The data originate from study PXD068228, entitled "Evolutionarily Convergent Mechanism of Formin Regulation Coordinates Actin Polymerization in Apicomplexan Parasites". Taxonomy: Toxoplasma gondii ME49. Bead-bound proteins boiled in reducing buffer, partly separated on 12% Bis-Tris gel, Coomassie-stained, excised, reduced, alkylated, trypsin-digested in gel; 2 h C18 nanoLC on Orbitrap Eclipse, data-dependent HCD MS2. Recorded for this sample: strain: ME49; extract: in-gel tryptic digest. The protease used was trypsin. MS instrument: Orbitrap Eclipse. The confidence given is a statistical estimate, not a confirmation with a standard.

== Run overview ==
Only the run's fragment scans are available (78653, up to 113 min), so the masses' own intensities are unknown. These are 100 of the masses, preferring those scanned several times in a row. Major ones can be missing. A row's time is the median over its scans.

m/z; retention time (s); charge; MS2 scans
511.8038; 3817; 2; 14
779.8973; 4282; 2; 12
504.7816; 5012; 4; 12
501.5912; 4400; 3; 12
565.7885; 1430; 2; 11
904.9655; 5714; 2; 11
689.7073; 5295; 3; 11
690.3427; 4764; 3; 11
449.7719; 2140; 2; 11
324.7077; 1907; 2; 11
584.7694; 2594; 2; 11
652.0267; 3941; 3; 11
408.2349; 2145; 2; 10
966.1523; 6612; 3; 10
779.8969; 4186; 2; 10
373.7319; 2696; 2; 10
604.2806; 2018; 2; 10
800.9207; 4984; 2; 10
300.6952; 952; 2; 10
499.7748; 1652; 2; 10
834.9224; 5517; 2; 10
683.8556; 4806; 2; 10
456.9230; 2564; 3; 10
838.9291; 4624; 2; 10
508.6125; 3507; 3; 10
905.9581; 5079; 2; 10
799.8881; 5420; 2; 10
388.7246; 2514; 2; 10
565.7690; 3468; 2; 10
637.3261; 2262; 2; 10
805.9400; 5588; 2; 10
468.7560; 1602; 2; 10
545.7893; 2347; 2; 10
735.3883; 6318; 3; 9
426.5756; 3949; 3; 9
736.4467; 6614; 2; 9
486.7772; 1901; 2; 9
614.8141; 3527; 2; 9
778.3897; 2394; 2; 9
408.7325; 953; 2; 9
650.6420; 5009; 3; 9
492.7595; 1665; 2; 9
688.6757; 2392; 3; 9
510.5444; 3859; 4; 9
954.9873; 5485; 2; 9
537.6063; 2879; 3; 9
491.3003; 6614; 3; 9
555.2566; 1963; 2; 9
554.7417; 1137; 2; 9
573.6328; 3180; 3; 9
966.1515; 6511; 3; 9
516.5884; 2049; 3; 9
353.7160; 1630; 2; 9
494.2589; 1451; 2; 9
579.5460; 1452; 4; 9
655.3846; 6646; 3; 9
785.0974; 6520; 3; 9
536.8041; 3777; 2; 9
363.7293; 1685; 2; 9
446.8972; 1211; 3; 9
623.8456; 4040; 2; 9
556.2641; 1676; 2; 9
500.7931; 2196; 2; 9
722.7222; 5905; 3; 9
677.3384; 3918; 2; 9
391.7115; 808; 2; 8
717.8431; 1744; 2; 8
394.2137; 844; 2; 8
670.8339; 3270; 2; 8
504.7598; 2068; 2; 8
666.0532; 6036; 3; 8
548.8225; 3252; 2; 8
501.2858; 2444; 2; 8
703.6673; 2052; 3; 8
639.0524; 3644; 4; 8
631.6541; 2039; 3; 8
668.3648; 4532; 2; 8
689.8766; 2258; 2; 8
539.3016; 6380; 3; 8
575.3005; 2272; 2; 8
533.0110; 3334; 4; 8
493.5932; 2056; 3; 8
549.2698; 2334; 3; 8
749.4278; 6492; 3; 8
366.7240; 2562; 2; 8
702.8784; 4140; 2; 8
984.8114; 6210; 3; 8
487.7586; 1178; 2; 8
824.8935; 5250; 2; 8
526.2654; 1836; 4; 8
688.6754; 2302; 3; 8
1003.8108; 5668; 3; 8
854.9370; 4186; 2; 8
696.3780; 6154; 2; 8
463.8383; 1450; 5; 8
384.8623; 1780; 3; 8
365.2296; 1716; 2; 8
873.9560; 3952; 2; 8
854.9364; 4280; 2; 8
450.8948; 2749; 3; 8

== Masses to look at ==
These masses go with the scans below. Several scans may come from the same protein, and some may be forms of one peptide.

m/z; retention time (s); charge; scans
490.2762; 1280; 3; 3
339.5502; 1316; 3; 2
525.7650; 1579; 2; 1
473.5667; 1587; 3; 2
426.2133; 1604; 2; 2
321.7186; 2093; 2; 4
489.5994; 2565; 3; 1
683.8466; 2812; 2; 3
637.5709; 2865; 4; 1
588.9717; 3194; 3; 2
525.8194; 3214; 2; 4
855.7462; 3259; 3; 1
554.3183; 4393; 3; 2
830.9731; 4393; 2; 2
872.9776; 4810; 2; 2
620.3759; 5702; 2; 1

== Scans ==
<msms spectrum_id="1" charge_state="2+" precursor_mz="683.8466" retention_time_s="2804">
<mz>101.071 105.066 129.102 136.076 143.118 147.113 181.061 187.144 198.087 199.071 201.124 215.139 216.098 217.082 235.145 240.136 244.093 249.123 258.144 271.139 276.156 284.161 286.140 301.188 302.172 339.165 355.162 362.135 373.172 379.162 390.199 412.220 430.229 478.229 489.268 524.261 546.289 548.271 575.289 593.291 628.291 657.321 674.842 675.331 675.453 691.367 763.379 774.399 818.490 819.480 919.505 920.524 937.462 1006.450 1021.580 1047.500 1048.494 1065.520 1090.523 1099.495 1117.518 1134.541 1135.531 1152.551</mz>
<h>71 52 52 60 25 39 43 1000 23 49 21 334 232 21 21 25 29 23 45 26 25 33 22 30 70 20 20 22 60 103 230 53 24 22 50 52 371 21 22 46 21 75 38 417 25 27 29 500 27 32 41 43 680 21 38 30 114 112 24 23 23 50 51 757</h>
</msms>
Possible sequences: {"TLSQYVEGVNEK": "99%"}
Protein: Uncharacterized protein (TGME49_239800, S8F4N2)
Labelled peaks:
- 187.144: a2+
- 1152.551: y10+
- 937.462: y8+
- 774.399: y7+
- 675.331: y6+
- 546.289: y5+
- 215.139: b2+
- 216.098: internal SQ
- 390.199: y3+
- 1048.494: y9-NH3+
- 1065.520: y9+
- 379.162: internal SQY
- 657.321: y6-H2O+
- 101.071: imm. Q
- 302.172: b3+
- 136.076: imm. Y
- 373.172: y3-NH3+
- 412.220: b4-H2O+
- 129.102: y1-H2O+
- 524.261: y9-H2O++
- 1135.531: y10-NH3+
- 1134.541: y10-H2O+
- 489.268: y4+
- 593.291: b5+
- 258.144: y2-H2O+
- 147.113: y1+
- 674.842: precursor-H2O++
- 284.161: b3-H2O+
- 244.093: internal NE
- 271.139: internal GVN
- 276.156: y2+
- 430.229: b4+
- 198.087: internal SQ-H2O
- 286.140: internal VEG
- 478.229: internal SQYV
- 201.124: internal LS

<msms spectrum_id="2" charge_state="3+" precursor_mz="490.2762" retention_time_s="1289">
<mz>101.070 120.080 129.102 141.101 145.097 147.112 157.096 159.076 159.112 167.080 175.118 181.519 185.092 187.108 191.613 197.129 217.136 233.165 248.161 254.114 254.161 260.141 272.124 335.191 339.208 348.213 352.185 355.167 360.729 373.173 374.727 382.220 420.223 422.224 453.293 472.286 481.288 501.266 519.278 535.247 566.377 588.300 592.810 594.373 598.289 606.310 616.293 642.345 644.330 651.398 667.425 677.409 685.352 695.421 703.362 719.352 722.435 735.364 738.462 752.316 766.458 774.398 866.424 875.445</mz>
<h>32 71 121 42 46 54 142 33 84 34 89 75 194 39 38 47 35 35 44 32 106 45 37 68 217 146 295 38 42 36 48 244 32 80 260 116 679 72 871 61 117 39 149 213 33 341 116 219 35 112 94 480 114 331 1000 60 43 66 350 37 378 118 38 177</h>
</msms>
Possible sequences: {"RPQVITAPSPSSTK": "99%"}
Protein: Uncharacterized protein (TGME49_239800, S8F4N2)
Labelled peaks:
- 703.362: y7+
- 519.278: y5+
- 481.288: b4+
- 677.409: b6-H2O+
- 766.458: b7+
- 738.462: a7+
- 606.310: y6+
- 695.421: b6+
- 352.185: y7++
- 453.293: a4+
- 382.220: b3+
- 339.208: b6-H2O++
- 594.373: b5+
- 185.092: internal PS
- 875.445: y9+
- 348.213: b6++
- 157.096: internal PS-CO
- 129.102: y1-H2O+
- 774.398: y8+
- 566.377: a5+
- 685.352: y7-H2O+
- 254.161: b2+
- 667.425: a6+
- 422.224: y4+
- 501.266: y5-H2O+
- 335.191: y3+
- 147.112: y1+
- 374.727: b7-H2O++
- 260.141: y5++
- 248.161: y2+
- 588.300: y6-H2O+
- 191.613: b3++
- 272.124: internal SPS
- 373.173: internal PSST
- 167.080: internal PS-H2O
- 254.114: internal SPS-H2O
- 101.070: imm. Q

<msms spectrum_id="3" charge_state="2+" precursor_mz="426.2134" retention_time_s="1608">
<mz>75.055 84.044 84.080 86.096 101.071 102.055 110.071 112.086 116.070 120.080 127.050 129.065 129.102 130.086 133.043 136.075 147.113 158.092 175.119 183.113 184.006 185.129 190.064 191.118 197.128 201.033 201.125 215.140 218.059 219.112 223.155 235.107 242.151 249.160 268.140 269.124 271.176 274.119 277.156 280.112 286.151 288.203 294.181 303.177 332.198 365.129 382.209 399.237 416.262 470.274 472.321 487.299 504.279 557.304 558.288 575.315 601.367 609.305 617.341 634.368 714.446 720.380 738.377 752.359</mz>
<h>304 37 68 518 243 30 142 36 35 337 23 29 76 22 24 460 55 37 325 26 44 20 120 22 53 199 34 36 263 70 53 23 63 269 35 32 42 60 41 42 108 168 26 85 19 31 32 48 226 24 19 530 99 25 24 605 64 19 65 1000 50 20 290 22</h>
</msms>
Possible sequences: {"GC[Carbamidomethyl]FALQR": "99%"}
Protein: Uncharacterized protein (TGME49_239800, S8F4N2)
Labelled peaks:
- 634.368: y5+
- 487.299: y4+
- 86.096: imm. L/I
- 120.080: imm. F
- 175.119: y1+
- 218.059: b2+
- 101.071: imm. Q
- 416.262: y3+
- 190.064: a2+
- 286.151: y2-NH3+
- 303.177: y2+
- 219.112: internal FA
- 617.341: y5-NH3+
- 242.151: internal LQ
- 399.237: y3-NH3+
- 84.044: imm. Q-NH3
- 158.092: y1-NH3+
- 112.086: imm. R-NH3
- 365.129: b3+
- 133.043: imm. C(cam)
- 470.274: y4-NH3+
- 191.118: internal FA-CO
- 185.129: internal AL
- 332.198: internal FAL

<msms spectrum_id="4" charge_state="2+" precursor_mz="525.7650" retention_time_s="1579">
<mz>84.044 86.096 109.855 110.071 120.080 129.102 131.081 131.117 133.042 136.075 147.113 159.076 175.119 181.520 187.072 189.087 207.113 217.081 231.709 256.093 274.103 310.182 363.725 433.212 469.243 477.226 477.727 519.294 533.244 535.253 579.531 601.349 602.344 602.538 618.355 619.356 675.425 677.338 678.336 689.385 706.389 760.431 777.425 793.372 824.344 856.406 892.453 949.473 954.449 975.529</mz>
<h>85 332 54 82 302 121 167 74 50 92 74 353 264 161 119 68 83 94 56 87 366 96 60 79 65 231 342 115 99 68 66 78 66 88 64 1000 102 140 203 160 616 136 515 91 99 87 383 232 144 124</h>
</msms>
Possible sequences: {"TGDASPTFVR": "99%"}
Protein: Histidine acid phosphatase superfamily protein (TGME49_204080, S8F8Z3)
Labelled peaks:
- 619.356: y5+
- 706.389: y6+
- 777.425: y7+
- 892.453: y8+
- 274.103: b3+
- 159.076: b2+
- 120.080: imm. F
- 175.119: y1+
- 949.473: y9+
- 131.081: a2+
- 187.072: internal DA
- 310.182: y5++
- 256.093: b3-H2O+
- 601.349: y5-H2O+

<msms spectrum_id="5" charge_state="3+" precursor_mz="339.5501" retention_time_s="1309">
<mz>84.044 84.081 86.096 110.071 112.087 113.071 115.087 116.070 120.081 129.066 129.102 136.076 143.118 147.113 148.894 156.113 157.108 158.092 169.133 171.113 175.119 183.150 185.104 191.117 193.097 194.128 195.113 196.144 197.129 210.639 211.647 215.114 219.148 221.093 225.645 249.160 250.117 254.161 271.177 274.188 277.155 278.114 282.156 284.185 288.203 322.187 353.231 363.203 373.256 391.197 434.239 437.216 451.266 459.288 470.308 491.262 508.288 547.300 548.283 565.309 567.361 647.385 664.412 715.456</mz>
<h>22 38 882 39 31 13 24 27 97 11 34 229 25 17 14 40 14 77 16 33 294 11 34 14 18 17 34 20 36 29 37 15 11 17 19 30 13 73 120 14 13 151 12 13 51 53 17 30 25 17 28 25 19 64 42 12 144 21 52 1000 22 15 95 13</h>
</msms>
Possible sequences: {"VPRPPPVVR": "99%"}
Protein: Uncharacterized protein (TGME49_239800, S8F4N2)
Labelled peaks:
- 175.119: y1+
- 664.412: y6+
- 158.092: y1-NH3+
- 459.288: y8++
- 470.308: y4+
- 197.129: b2+
- 112.087: imm. R-NH3
- 373.256: y3+
- 567.361: y5+
- 225.645: b4++
- 353.231: b3+
- 169.133: a2+
- 647.385: y6-NH3+
- 274.188: y2+
- 157.108: y1-H2O+
- 284.185: y5++

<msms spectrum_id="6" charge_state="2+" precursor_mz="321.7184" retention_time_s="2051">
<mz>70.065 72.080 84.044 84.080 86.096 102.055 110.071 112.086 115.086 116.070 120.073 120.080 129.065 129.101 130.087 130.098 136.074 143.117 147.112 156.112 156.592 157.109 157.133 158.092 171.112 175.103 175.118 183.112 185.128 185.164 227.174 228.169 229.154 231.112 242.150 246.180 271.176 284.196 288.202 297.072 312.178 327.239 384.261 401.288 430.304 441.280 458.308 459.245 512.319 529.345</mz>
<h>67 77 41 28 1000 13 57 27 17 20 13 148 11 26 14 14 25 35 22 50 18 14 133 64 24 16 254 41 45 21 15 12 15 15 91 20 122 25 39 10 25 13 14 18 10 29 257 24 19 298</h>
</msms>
Possible sequences: unassigned

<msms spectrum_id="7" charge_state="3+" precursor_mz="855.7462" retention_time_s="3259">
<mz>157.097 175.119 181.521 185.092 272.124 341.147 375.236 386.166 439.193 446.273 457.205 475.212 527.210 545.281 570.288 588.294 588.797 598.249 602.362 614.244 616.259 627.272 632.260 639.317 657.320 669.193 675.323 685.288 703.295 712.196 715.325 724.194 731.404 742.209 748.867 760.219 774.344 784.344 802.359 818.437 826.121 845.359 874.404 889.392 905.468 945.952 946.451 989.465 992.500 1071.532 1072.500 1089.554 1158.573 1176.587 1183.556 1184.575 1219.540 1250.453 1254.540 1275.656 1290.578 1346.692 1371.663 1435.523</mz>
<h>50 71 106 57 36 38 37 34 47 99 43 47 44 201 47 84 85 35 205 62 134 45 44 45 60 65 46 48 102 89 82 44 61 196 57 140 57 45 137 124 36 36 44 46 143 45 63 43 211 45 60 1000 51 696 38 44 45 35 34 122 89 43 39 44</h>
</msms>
Possible sequences: {"LSSSAAASPSSGSEAVSPSSSEGVASLR": "99%"}
Protein: Histidine acid phosphatase superfamily protein (TGME49_204080, S8F8Z3)
Labelled peaks:
- 1089.554: y11+
- 1176.587: y12+
- 992.500: y10+
- 602.362: y6+
- 545.281: y11++
- 905.468: y9+
- 818.437: y8+
- 1275.656: y13+
- 446.273: y4+
- 1290.578: b15+
- 588.797: y12++
- 588.294: b7+
- 175.119: y1+
- 946.451: b11+
- 731.404: y7+
- 1072.500: b13-H2O+
- 657.320: b8-H2O+
- 185.092: internal SP
- 1158.573: y12-H2O+
- 157.097: internal GV
- 570.288: b7-H2O+
- 675.323: b8+
- 1219.540: b14+
- 945.952: y20++
- 1071.532: y11-H2O+
- 989.465: y21++
- 1346.692: y14+
- 375.236: y3+
- 272.124: internal SPS
Probable second peptide in the scan: VYGQSGGPGAGGAAGGADDDDYGGHDEL [z=3] - y6+ 627.272, b10+ 874.404, y11+ 1250.453, y14+ 1435.523

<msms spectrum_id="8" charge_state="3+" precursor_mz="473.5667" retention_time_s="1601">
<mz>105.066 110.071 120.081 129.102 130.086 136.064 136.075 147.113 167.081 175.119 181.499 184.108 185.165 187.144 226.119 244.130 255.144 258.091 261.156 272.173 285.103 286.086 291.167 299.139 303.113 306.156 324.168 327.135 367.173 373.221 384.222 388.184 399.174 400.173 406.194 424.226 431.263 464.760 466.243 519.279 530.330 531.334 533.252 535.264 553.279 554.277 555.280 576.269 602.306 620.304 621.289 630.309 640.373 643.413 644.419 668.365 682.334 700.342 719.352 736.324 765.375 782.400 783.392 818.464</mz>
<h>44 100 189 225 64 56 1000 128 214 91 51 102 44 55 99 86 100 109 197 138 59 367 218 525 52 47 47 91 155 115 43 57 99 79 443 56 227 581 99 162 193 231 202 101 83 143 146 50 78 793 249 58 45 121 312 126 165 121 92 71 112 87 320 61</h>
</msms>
Possible sequences: {"TQHVSFVSC[Carbamidomethyl]TPR": "99%"}
Protein: Uncharacterized protein (TGME49_239800, S8F4N2)
Labelled peaks:
- 533.252: y4+
- 120.081: imm. F
- 682.334: b6-H2O+
- 367.173: b3+
- 272.173: y2+
- 700.342: b6+
- 373.221: y3+
- 535.264: b5-H2O+
- 255.144: y2-NH3+
- 110.071: imm. H
- 466.243: b4+
- 719.352: y6+
- 175.119: y1+
- 553.279: b5+

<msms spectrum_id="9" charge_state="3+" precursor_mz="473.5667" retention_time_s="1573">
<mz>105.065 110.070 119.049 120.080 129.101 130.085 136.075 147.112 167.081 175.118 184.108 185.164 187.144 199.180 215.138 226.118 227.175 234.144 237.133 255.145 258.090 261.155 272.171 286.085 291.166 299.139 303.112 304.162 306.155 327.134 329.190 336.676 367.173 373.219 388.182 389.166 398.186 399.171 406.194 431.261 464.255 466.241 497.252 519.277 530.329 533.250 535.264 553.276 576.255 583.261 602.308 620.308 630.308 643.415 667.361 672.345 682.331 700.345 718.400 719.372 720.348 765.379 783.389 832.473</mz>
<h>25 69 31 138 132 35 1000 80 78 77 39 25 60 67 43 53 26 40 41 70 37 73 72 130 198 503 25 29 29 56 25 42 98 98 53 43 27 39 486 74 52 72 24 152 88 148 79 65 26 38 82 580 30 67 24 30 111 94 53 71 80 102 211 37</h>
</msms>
Same precursor as scan 8 and at about the same time. The peaks in common include scan 8's b3+, b4+, b5+, b6+, y1+, y2+, y3+ and y4+.
Possible sequences: {"TQHVSFVSC[Carbamidomethyl]TPR": "99%"}
Protein: Uncharacterized protein (TGME49_239800, S8F4N2)
Labelled peaks:
- 533.250: y4+
- 120.080: imm. F
- 682.331: b6-H2O+
- 367.173: b3+
- 373.219: y3+
- 700.345: b6+
- 535.264: b5-H2O+
- 175.118: y1+
- 272.171: y2+
- 466.241: b4+
- 255.145: y2-NH3+
- 110.070: imm. H
- 553.276: b5+
- 672.345: a6+

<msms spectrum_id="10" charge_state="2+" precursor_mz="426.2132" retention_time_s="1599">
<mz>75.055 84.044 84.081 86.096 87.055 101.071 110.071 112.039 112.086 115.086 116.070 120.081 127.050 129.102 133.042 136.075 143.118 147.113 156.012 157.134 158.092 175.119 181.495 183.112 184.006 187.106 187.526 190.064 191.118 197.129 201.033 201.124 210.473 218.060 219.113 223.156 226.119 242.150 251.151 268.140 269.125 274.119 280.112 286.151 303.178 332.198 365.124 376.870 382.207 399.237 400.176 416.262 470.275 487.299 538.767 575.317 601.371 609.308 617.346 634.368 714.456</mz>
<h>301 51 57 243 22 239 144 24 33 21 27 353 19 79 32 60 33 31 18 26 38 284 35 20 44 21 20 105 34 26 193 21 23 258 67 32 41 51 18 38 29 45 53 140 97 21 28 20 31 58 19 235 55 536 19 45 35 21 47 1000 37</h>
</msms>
The same precursor as scan 3 and at about the same time. Recurring here: that scan's b2+, b3+, y1+, y2+, y3+, y4+ and y5+.
Possible sequences: {"GC[Carbamidomethyl]FALQR": "99%"}
Protein: Uncharacterized protein (TGME49_239800, S8F4N2)
Labelled peaks:
- 634.368: y5+
- 487.299: y4+
- 120.081: imm. F
- 175.119: y1+
- 218.060: b2+
- 86.096: imm. L/I
- 101.071: imm. Q
- 416.262: y3+
- 286.151: y2-NH3+
- 190.064: a2+
- 303.178: y2+
- 219.113: internal FA
- 399.237: y3-NH3+
- 470.275: y4-NH3+
- 242.150: internal LQ
- 84.044: imm. Q-NH3
- 617.346: y5-NH3+
- 158.092: y1-NH3+
- 191.118: internal FA-CO
- 112.086: imm. R-NH3
- 133.042: imm. C(cam)
- 365.124: b3+
- 332.198: internal FAL

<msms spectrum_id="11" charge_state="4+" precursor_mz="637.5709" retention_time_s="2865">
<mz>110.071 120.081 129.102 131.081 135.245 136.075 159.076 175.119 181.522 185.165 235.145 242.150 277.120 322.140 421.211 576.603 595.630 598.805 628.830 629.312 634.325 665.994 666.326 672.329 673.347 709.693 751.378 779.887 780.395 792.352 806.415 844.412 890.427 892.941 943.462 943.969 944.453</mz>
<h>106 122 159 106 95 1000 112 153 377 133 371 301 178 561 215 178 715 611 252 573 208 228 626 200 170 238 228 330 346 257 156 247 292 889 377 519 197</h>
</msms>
Possible sequences: {"SAYVLQTPEGPHAPAAPSPSEERR": "90%"}
Protein: Histidine acid phosphatase superfamily protein (TGME49_204080, S8F8Z3)
Labelled peaks:
- 136.075: imm. Y
- 892.941: y17++
- 595.630: y17+++
- 598.805: y11++
- 629.312: y18+++
- 322.140: b3+
- 943.969: y18++ isotope
- 943.462: y18++
- 780.395: y15++ isotope
- 779.887: y15++
- 242.150: internal LQ
- 709.693: y20+++
- 751.378: y14++
- 421.211: b4+
- 634.325: y12++
- 175.119: y1+
- 159.076: b2+
- 131.081: a2+
- 110.071: imm. H

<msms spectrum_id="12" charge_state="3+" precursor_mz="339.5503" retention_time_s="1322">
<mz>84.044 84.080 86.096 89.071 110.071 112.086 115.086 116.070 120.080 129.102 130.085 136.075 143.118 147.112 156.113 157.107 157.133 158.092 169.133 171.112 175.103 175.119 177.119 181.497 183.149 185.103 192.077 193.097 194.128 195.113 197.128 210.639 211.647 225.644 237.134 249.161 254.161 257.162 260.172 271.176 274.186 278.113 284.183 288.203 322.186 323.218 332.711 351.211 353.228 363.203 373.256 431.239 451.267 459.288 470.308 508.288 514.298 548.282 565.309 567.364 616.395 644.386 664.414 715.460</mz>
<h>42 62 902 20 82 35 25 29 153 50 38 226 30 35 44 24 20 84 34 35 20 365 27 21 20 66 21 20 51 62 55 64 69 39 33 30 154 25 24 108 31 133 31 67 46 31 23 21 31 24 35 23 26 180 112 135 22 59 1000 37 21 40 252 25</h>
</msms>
Same precursor as scan 5 and at about the same time. Shared peaks include that scan's y1+, y2+, y3+, y4+, y5+, y5++, y6+ and y8++.
Possible sequences: {"VPRPPPVVR": "99%"}
Protein: Uncharacterized protein (TGME49_239800, S8F4N2)
Labelled peaks:
- 175.119: y1+
- 664.414: y6+
- 459.288: y8++
- 470.308: y4+
- 158.092: y1-NH3+
- 197.128: b2+
- 644.386: b6+
- 225.644: b4++
- 567.364: y5+
- 373.256: y3+
- 112.086: imm. R-NH3
- 169.133: a2+
- 353.228: b3+
- 274.186: y2+
- 284.183: y5++
- 177.119: b3++
- 257.162: y2-NH3+
- 157.107: y1-H2O+
- 332.711: y6++
- 616.395: a6+
- 351.211: internal PRP

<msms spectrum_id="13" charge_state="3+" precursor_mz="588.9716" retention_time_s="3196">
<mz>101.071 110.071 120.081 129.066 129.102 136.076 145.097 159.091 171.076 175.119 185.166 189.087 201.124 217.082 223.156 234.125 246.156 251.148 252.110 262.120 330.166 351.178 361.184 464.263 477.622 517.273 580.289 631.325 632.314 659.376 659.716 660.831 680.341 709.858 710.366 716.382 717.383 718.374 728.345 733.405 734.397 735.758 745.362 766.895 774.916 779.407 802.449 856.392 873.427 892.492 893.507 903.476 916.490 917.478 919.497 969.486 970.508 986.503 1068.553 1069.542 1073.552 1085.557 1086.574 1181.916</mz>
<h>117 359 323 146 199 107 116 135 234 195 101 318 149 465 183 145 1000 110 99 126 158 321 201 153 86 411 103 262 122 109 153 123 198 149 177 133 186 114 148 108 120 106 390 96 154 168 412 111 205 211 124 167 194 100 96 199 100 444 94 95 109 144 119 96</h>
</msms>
Possible sequences: {"TDIVNHVLQNNGVDAR": "99%"}
Protein: Uncharacterized protein (TGME49_239800, S8F4N2)
Labelled peaks:
- 246.156: y2+
- 217.082: b2+
- 986.503: y9+
- 517.273: y5+
- 745.362: y7+
- 110.071: imm. H
- 351.178: internal VNH
- 189.087: a2+
- 631.325: y6+
- 892.492: b8+
- 873.427: y8+
- 361.184: y3+
- 969.486: y9-NH3+
- 680.341: b6+
- 175.119: y1+
- 710.366: y13-NH3++ isotope
- 779.407: b7+
- 330.166: b3+
- 774.916: y14++
- 464.263: internal IVNH
- 709.858: y13-NH3++
- 101.071: imm. Q
- 718.374: y13++
- 856.392: y8-NH3+
- 252.110: internal NH
- 1068.553: y10-NH3+

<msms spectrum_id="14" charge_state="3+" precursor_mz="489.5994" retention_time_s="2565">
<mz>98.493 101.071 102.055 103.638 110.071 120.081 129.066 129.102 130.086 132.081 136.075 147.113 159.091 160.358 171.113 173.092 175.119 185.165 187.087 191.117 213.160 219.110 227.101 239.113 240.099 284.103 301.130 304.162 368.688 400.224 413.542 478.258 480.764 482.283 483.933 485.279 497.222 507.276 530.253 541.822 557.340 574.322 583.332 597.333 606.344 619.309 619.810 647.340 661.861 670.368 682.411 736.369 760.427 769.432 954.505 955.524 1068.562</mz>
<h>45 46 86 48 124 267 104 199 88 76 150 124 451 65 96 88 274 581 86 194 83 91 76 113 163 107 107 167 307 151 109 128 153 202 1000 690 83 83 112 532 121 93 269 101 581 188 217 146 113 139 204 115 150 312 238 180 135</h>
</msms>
Possible sequences: {"VIWNGQSVTHAVR": "99%"}
Protein: Histidine acid phosphatase superfamily protein (TGME49_204080, S8F8Z3)
Labelled peaks:
- 185.165: a2+
- 159.091: imm. W
- 769.432: y7+
- 175.119: y1+
- 583.332: y5+
- 954.505: y9+
- 619.810: y11-NH3++ isotope
- 482.283: y4+
- 619.309: y11-NH3++
- 1068.562: y10+
- 110.071: imm. H
- 213.160: b2+
- 101.071: imm. Q

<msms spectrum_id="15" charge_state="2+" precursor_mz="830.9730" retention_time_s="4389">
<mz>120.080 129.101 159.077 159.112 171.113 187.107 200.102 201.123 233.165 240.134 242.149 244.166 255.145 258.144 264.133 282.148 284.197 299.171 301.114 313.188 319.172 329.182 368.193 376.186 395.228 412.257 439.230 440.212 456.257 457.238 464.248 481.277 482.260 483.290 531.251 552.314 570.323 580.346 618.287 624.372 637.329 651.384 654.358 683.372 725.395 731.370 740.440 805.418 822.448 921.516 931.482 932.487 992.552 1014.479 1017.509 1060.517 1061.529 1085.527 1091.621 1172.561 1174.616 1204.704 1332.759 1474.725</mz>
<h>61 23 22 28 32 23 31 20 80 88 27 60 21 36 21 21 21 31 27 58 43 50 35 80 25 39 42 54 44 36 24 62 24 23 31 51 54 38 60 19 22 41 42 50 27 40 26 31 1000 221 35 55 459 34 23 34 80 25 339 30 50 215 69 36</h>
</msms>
Possible sequences: {"ASVAQLVAVPAPTPSPR": "99%"}
Protein: Uncharacterized protein (TGME49_239800, S8F4N2)
Labelled peaks:
- 822.448: y8+
- 992.552: y10+
- 1091.621: y11+
- 921.516: y9+
- 1204.704: y12+
- 240.134: b3-H2O+
- 1332.759: y13+
- 313.188: internal AQL
- 570.323: b6+
- 440.212: b5-NH3+
- 552.314: b6-H2O+
- 329.182: b4+
- 456.257: y4+
- 439.230: b5-H2O+
- 654.358: y6+
- 651.384: b7-H2O+
- 412.257: internal VAQL
- 457.238: b5+
- 258.144: b3+
- 171.113: internal VA
- 200.102: internal AQ
- 805.418: y8-NH3+
- 299.171: internal VAQ
- 159.112: internal SV-CO
- 242.149: internal QL
- 725.395: y7+
- 464.248: internal PAPTP
- 187.107: internal SV
- 159.077: b2+
- 637.329: y6-NH3+
- 284.197: internal LVA
- 255.145: y2-NH3+

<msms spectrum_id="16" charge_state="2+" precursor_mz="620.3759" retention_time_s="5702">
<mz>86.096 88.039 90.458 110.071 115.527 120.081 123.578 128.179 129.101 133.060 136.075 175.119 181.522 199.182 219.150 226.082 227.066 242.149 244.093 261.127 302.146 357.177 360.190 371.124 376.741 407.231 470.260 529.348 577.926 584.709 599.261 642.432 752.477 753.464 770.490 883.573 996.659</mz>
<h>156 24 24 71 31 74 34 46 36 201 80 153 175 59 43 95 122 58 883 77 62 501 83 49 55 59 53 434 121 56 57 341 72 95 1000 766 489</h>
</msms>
Possible sequences: {"DQLIQIGALLR": "99%"}
Protein: Histidine acid phosphatase superfamily protein (TGME49_204080, S8F8Z3)
Labelled peaks:
- 770.490: y7+
- 244.093: b2+
- 883.573: y8+
- 357.177: b3+
- 996.659: y9+
- 529.348: y5+
- 642.432: y6+
- 86.096: imm. L/I
- 175.119: y1+
- 227.066: b2-NH3+
- 753.464: y7-NH3+
- 226.082: b2-H2O+
- 242.149: internal QL
- 470.260: b4+
- 88.039: a1+

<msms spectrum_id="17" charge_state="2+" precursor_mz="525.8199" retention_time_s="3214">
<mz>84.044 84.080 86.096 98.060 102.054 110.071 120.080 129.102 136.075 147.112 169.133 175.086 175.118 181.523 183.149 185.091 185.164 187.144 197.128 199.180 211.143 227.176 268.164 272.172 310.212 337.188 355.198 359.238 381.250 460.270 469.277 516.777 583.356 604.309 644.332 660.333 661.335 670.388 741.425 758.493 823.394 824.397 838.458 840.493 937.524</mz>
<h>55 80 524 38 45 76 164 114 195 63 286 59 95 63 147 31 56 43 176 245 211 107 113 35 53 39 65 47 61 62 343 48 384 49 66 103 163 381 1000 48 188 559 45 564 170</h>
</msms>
Possible sequences: {"LPVASPTLPR": "99%"}
Protein: Uncharacterized protein (TGME49_239800, S8F4N2)
Labelled peaks:
- 741.425: y7+
- 840.493: y8+
- 86.096: imm. L/I
- 583.356: y5+
- 670.388: y6+
- 469.277: y9++
- 169.133: internal PV-CO
- 211.143: b2+
- 197.128: internal PV
- 183.149: a2+
- 268.164: internal PVA
- 175.118: y1+
- 355.198: internal PVAS
- 460.270: y9-H2O++
- 381.250: b4+
- 310.212: b3+
- 272.172: y2+
- 185.091: internal SP

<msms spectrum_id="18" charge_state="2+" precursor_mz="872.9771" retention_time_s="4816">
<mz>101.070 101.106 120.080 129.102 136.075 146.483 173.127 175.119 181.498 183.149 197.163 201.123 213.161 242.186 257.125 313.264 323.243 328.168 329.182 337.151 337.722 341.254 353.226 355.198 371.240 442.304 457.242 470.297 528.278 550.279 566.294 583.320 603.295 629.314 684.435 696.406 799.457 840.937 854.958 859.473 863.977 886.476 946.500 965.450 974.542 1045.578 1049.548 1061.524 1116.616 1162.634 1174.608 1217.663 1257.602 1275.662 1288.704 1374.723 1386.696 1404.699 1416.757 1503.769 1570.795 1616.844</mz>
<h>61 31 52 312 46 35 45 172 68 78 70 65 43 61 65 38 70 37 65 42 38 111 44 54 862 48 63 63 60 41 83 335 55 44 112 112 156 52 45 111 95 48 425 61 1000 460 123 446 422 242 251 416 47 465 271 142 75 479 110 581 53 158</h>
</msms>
Possible sequences: {"SLQQATAAPASAALAAFR": "90%"}
Protein: Histidine acid phosphatase superfamily protein (TGME49_204080, S8F8Z3)
Labelled peaks:
- 974.542: y10+
- 1045.578: y11+
- 1116.616: y12+
- 1217.663: y13+
- 1288.704: y14+
- 175.119: y1+
- 859.473: y9-H2O+
- 1416.757: y15+
- 329.182: b3+
- 201.123: b2+
- 457.242: b4+
- 101.070: imm. Q
- 528.278: b5+
- 120.080: imm. F
- 173.127: a2+

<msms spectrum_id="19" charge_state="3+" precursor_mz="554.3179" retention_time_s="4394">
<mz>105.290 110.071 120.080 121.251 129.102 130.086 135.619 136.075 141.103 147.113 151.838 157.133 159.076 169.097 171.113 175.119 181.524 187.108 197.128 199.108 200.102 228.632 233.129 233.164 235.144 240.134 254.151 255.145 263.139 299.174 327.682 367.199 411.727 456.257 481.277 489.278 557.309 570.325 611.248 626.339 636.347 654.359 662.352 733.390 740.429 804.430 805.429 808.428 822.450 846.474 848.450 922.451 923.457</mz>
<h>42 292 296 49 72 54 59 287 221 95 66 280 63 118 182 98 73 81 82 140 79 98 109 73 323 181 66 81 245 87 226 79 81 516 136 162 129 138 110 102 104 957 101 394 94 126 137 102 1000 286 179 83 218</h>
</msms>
The same neutral mass as scan 15, in a different charge state and at about the same time. The peaks in common include that scan's b2+, b6+, y4+, y6+ and y8+.
Possible sequences: {"ASVAQLVAVPAPTPSPR": "99%"}
Protein: Uncharacterized protein (TGME49_239800, S8F4N2)
Labelled peaks:
- 822.450: y8+
- 654.359: y6+
- 456.257: y4+
- 327.682: y6++
- 141.103: internal PA-CO
- 171.113: internal VA
- 240.134: b3-H2O+
- 199.108: internal PT
- 570.325: b6+
- 805.429: y8-NH3+
- 557.309: y5+
- 804.430: y8-H2O+
- 169.097: internal PA
- 636.347: y6-H2O+
- 228.632: y4++
- 175.119: y1+
- 740.429: b8+
- 299.174: internal VAQ
- 197.128: internal VP
- 187.108: internal SV
- 255.145: y2-NH3+
- 411.727: y8++
- 367.199: internal PAPT
- 200.102: internal AQ
- 159.076: b2+

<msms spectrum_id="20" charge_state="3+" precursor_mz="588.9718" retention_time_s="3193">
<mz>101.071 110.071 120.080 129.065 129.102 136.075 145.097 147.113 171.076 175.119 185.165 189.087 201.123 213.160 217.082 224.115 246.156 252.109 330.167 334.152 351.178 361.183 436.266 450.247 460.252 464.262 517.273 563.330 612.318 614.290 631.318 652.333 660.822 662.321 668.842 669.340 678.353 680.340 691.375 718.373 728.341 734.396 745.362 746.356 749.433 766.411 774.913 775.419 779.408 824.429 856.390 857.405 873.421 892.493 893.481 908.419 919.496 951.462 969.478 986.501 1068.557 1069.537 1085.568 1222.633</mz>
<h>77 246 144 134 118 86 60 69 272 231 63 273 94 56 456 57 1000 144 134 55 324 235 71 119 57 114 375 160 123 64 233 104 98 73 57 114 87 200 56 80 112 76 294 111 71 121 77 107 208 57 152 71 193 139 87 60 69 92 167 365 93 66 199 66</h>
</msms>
Same precursor as scan 13 and at about the same time. The peaks in common include scan 13's y3+, y5+, y6+, y7+, y8+, y9+, y13++ and y14++.
Possible sequences: {"TDIVNHVLQNNGVDAR": "99%"}
Protein: Uncharacterized protein (TGME49_239800, S8F4N2)
Labelled peaks:
- 246.156: y2+
- 217.082: b2+
- 517.273: y5+
- 986.501: y9+
- 351.178: internal VNH
- 745.362: y7+
- 189.087: a2+
- 110.071: imm. H
- 361.183: y3+
- 631.318: y6+
- 175.119: y1+
- 779.408: b7+
- 680.340: b6+
- 1085.568: y10+
- 873.421: y8+
- 969.478: y9-NH3+
- 856.390: y8-NH3+
- 252.109: internal NH
- 892.493: b8+
- 330.167: b3+
- 766.411: y14-NH3++
- 450.247: internal VNHV
- 464.262: internal IVNH
- 728.341: y7-NH3+
- 775.419: y14++ isotope
- 1068.557: y10-NH3+
- 718.373: y13++
- 101.071: imm. Q
- 774.913: y14++
- 662.321: b6-H2O+
- 1222.633: y11+
- 614.290: y6-NH3+
- 185.165: internal IV-CO
- 668.842: y12++
- 460.252: y4+
- 224.115: internal NH-CO
- 213.160: internal IV

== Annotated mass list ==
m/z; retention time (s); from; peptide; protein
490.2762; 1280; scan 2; RPQVITAPSPSSTK; Uncharacterized protein (S8F4N2)
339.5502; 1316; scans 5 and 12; VPRPPPVVR; Uncharacterized protein (S8F4N2)
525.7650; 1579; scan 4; TGDASPTFVR; Histidine acid phosphatase superfamily protein (S8F8Z3)
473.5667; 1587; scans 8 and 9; TQHVSFVSC[Carbamidomethyl]TPR; Uncharacterized protein (S8F4N2)
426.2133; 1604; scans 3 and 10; GC[Carbamidomethyl]FALQR; Uncharacterized protein (S8F4N2)
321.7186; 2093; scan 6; no label; -
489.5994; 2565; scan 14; VIWNGQSVTHAVR; Histidine acid phosphatase superfamily protein (S8F8Z3)
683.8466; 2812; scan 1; TLSQYVEGVNEK; Uncharacterized protein (S8F4N2)
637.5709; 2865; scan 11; SAYVLQTPEGPHAPAAPSPSEERR; Histidine acid phosphatase superfamily protein (S8F8Z3)
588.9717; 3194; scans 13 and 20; TDIVNHVLQNNGVDAR; Uncharacterized protein (S8F4N2)
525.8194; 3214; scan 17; LPVASPTLPR; Uncharacterized protein (S8F4N2)
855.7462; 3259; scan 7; LSSSAAASPSSGSEAVSPSSSEGVASLR; Histidine acid phosphatase superfamily protein (S8F8Z3)
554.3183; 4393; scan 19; ASVAQLVAVPAPTPSPR; Uncharacterized protein (S8F4N2)
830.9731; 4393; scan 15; ASVAQLVAVPAPTPSPR; Uncharacterized protein (S8F4N2)
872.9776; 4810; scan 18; SLQQATAAPASAALAAFR; Histidine acid phosphatase superfamily protein (S8F8Z3)
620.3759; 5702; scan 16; DQLIQIGALLR; Histidine acid phosphatase superfamily protein (S8F8Z3)

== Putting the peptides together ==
- Scans 1, 2, 3, 5, 8, 9, 10, 12, 13, 15, 17, 19 and 20: 8 peptides of Uncharacterized protein (TGME49_239800, S8F4N2). These scans cover residues 11-22, 41-56, 159-167, 176-202 and 277-309 of its 309 residues.
- Scans 4, 7, 11, 14, 16 and 18: 6 peptides of Histidine acid phosphatase superfamily protein (TGME49_204080, S8F8Z3). These scans cover residues 511-520, 546-580, 866-893, 954-971 and 1132-1144 of its 1318 residues.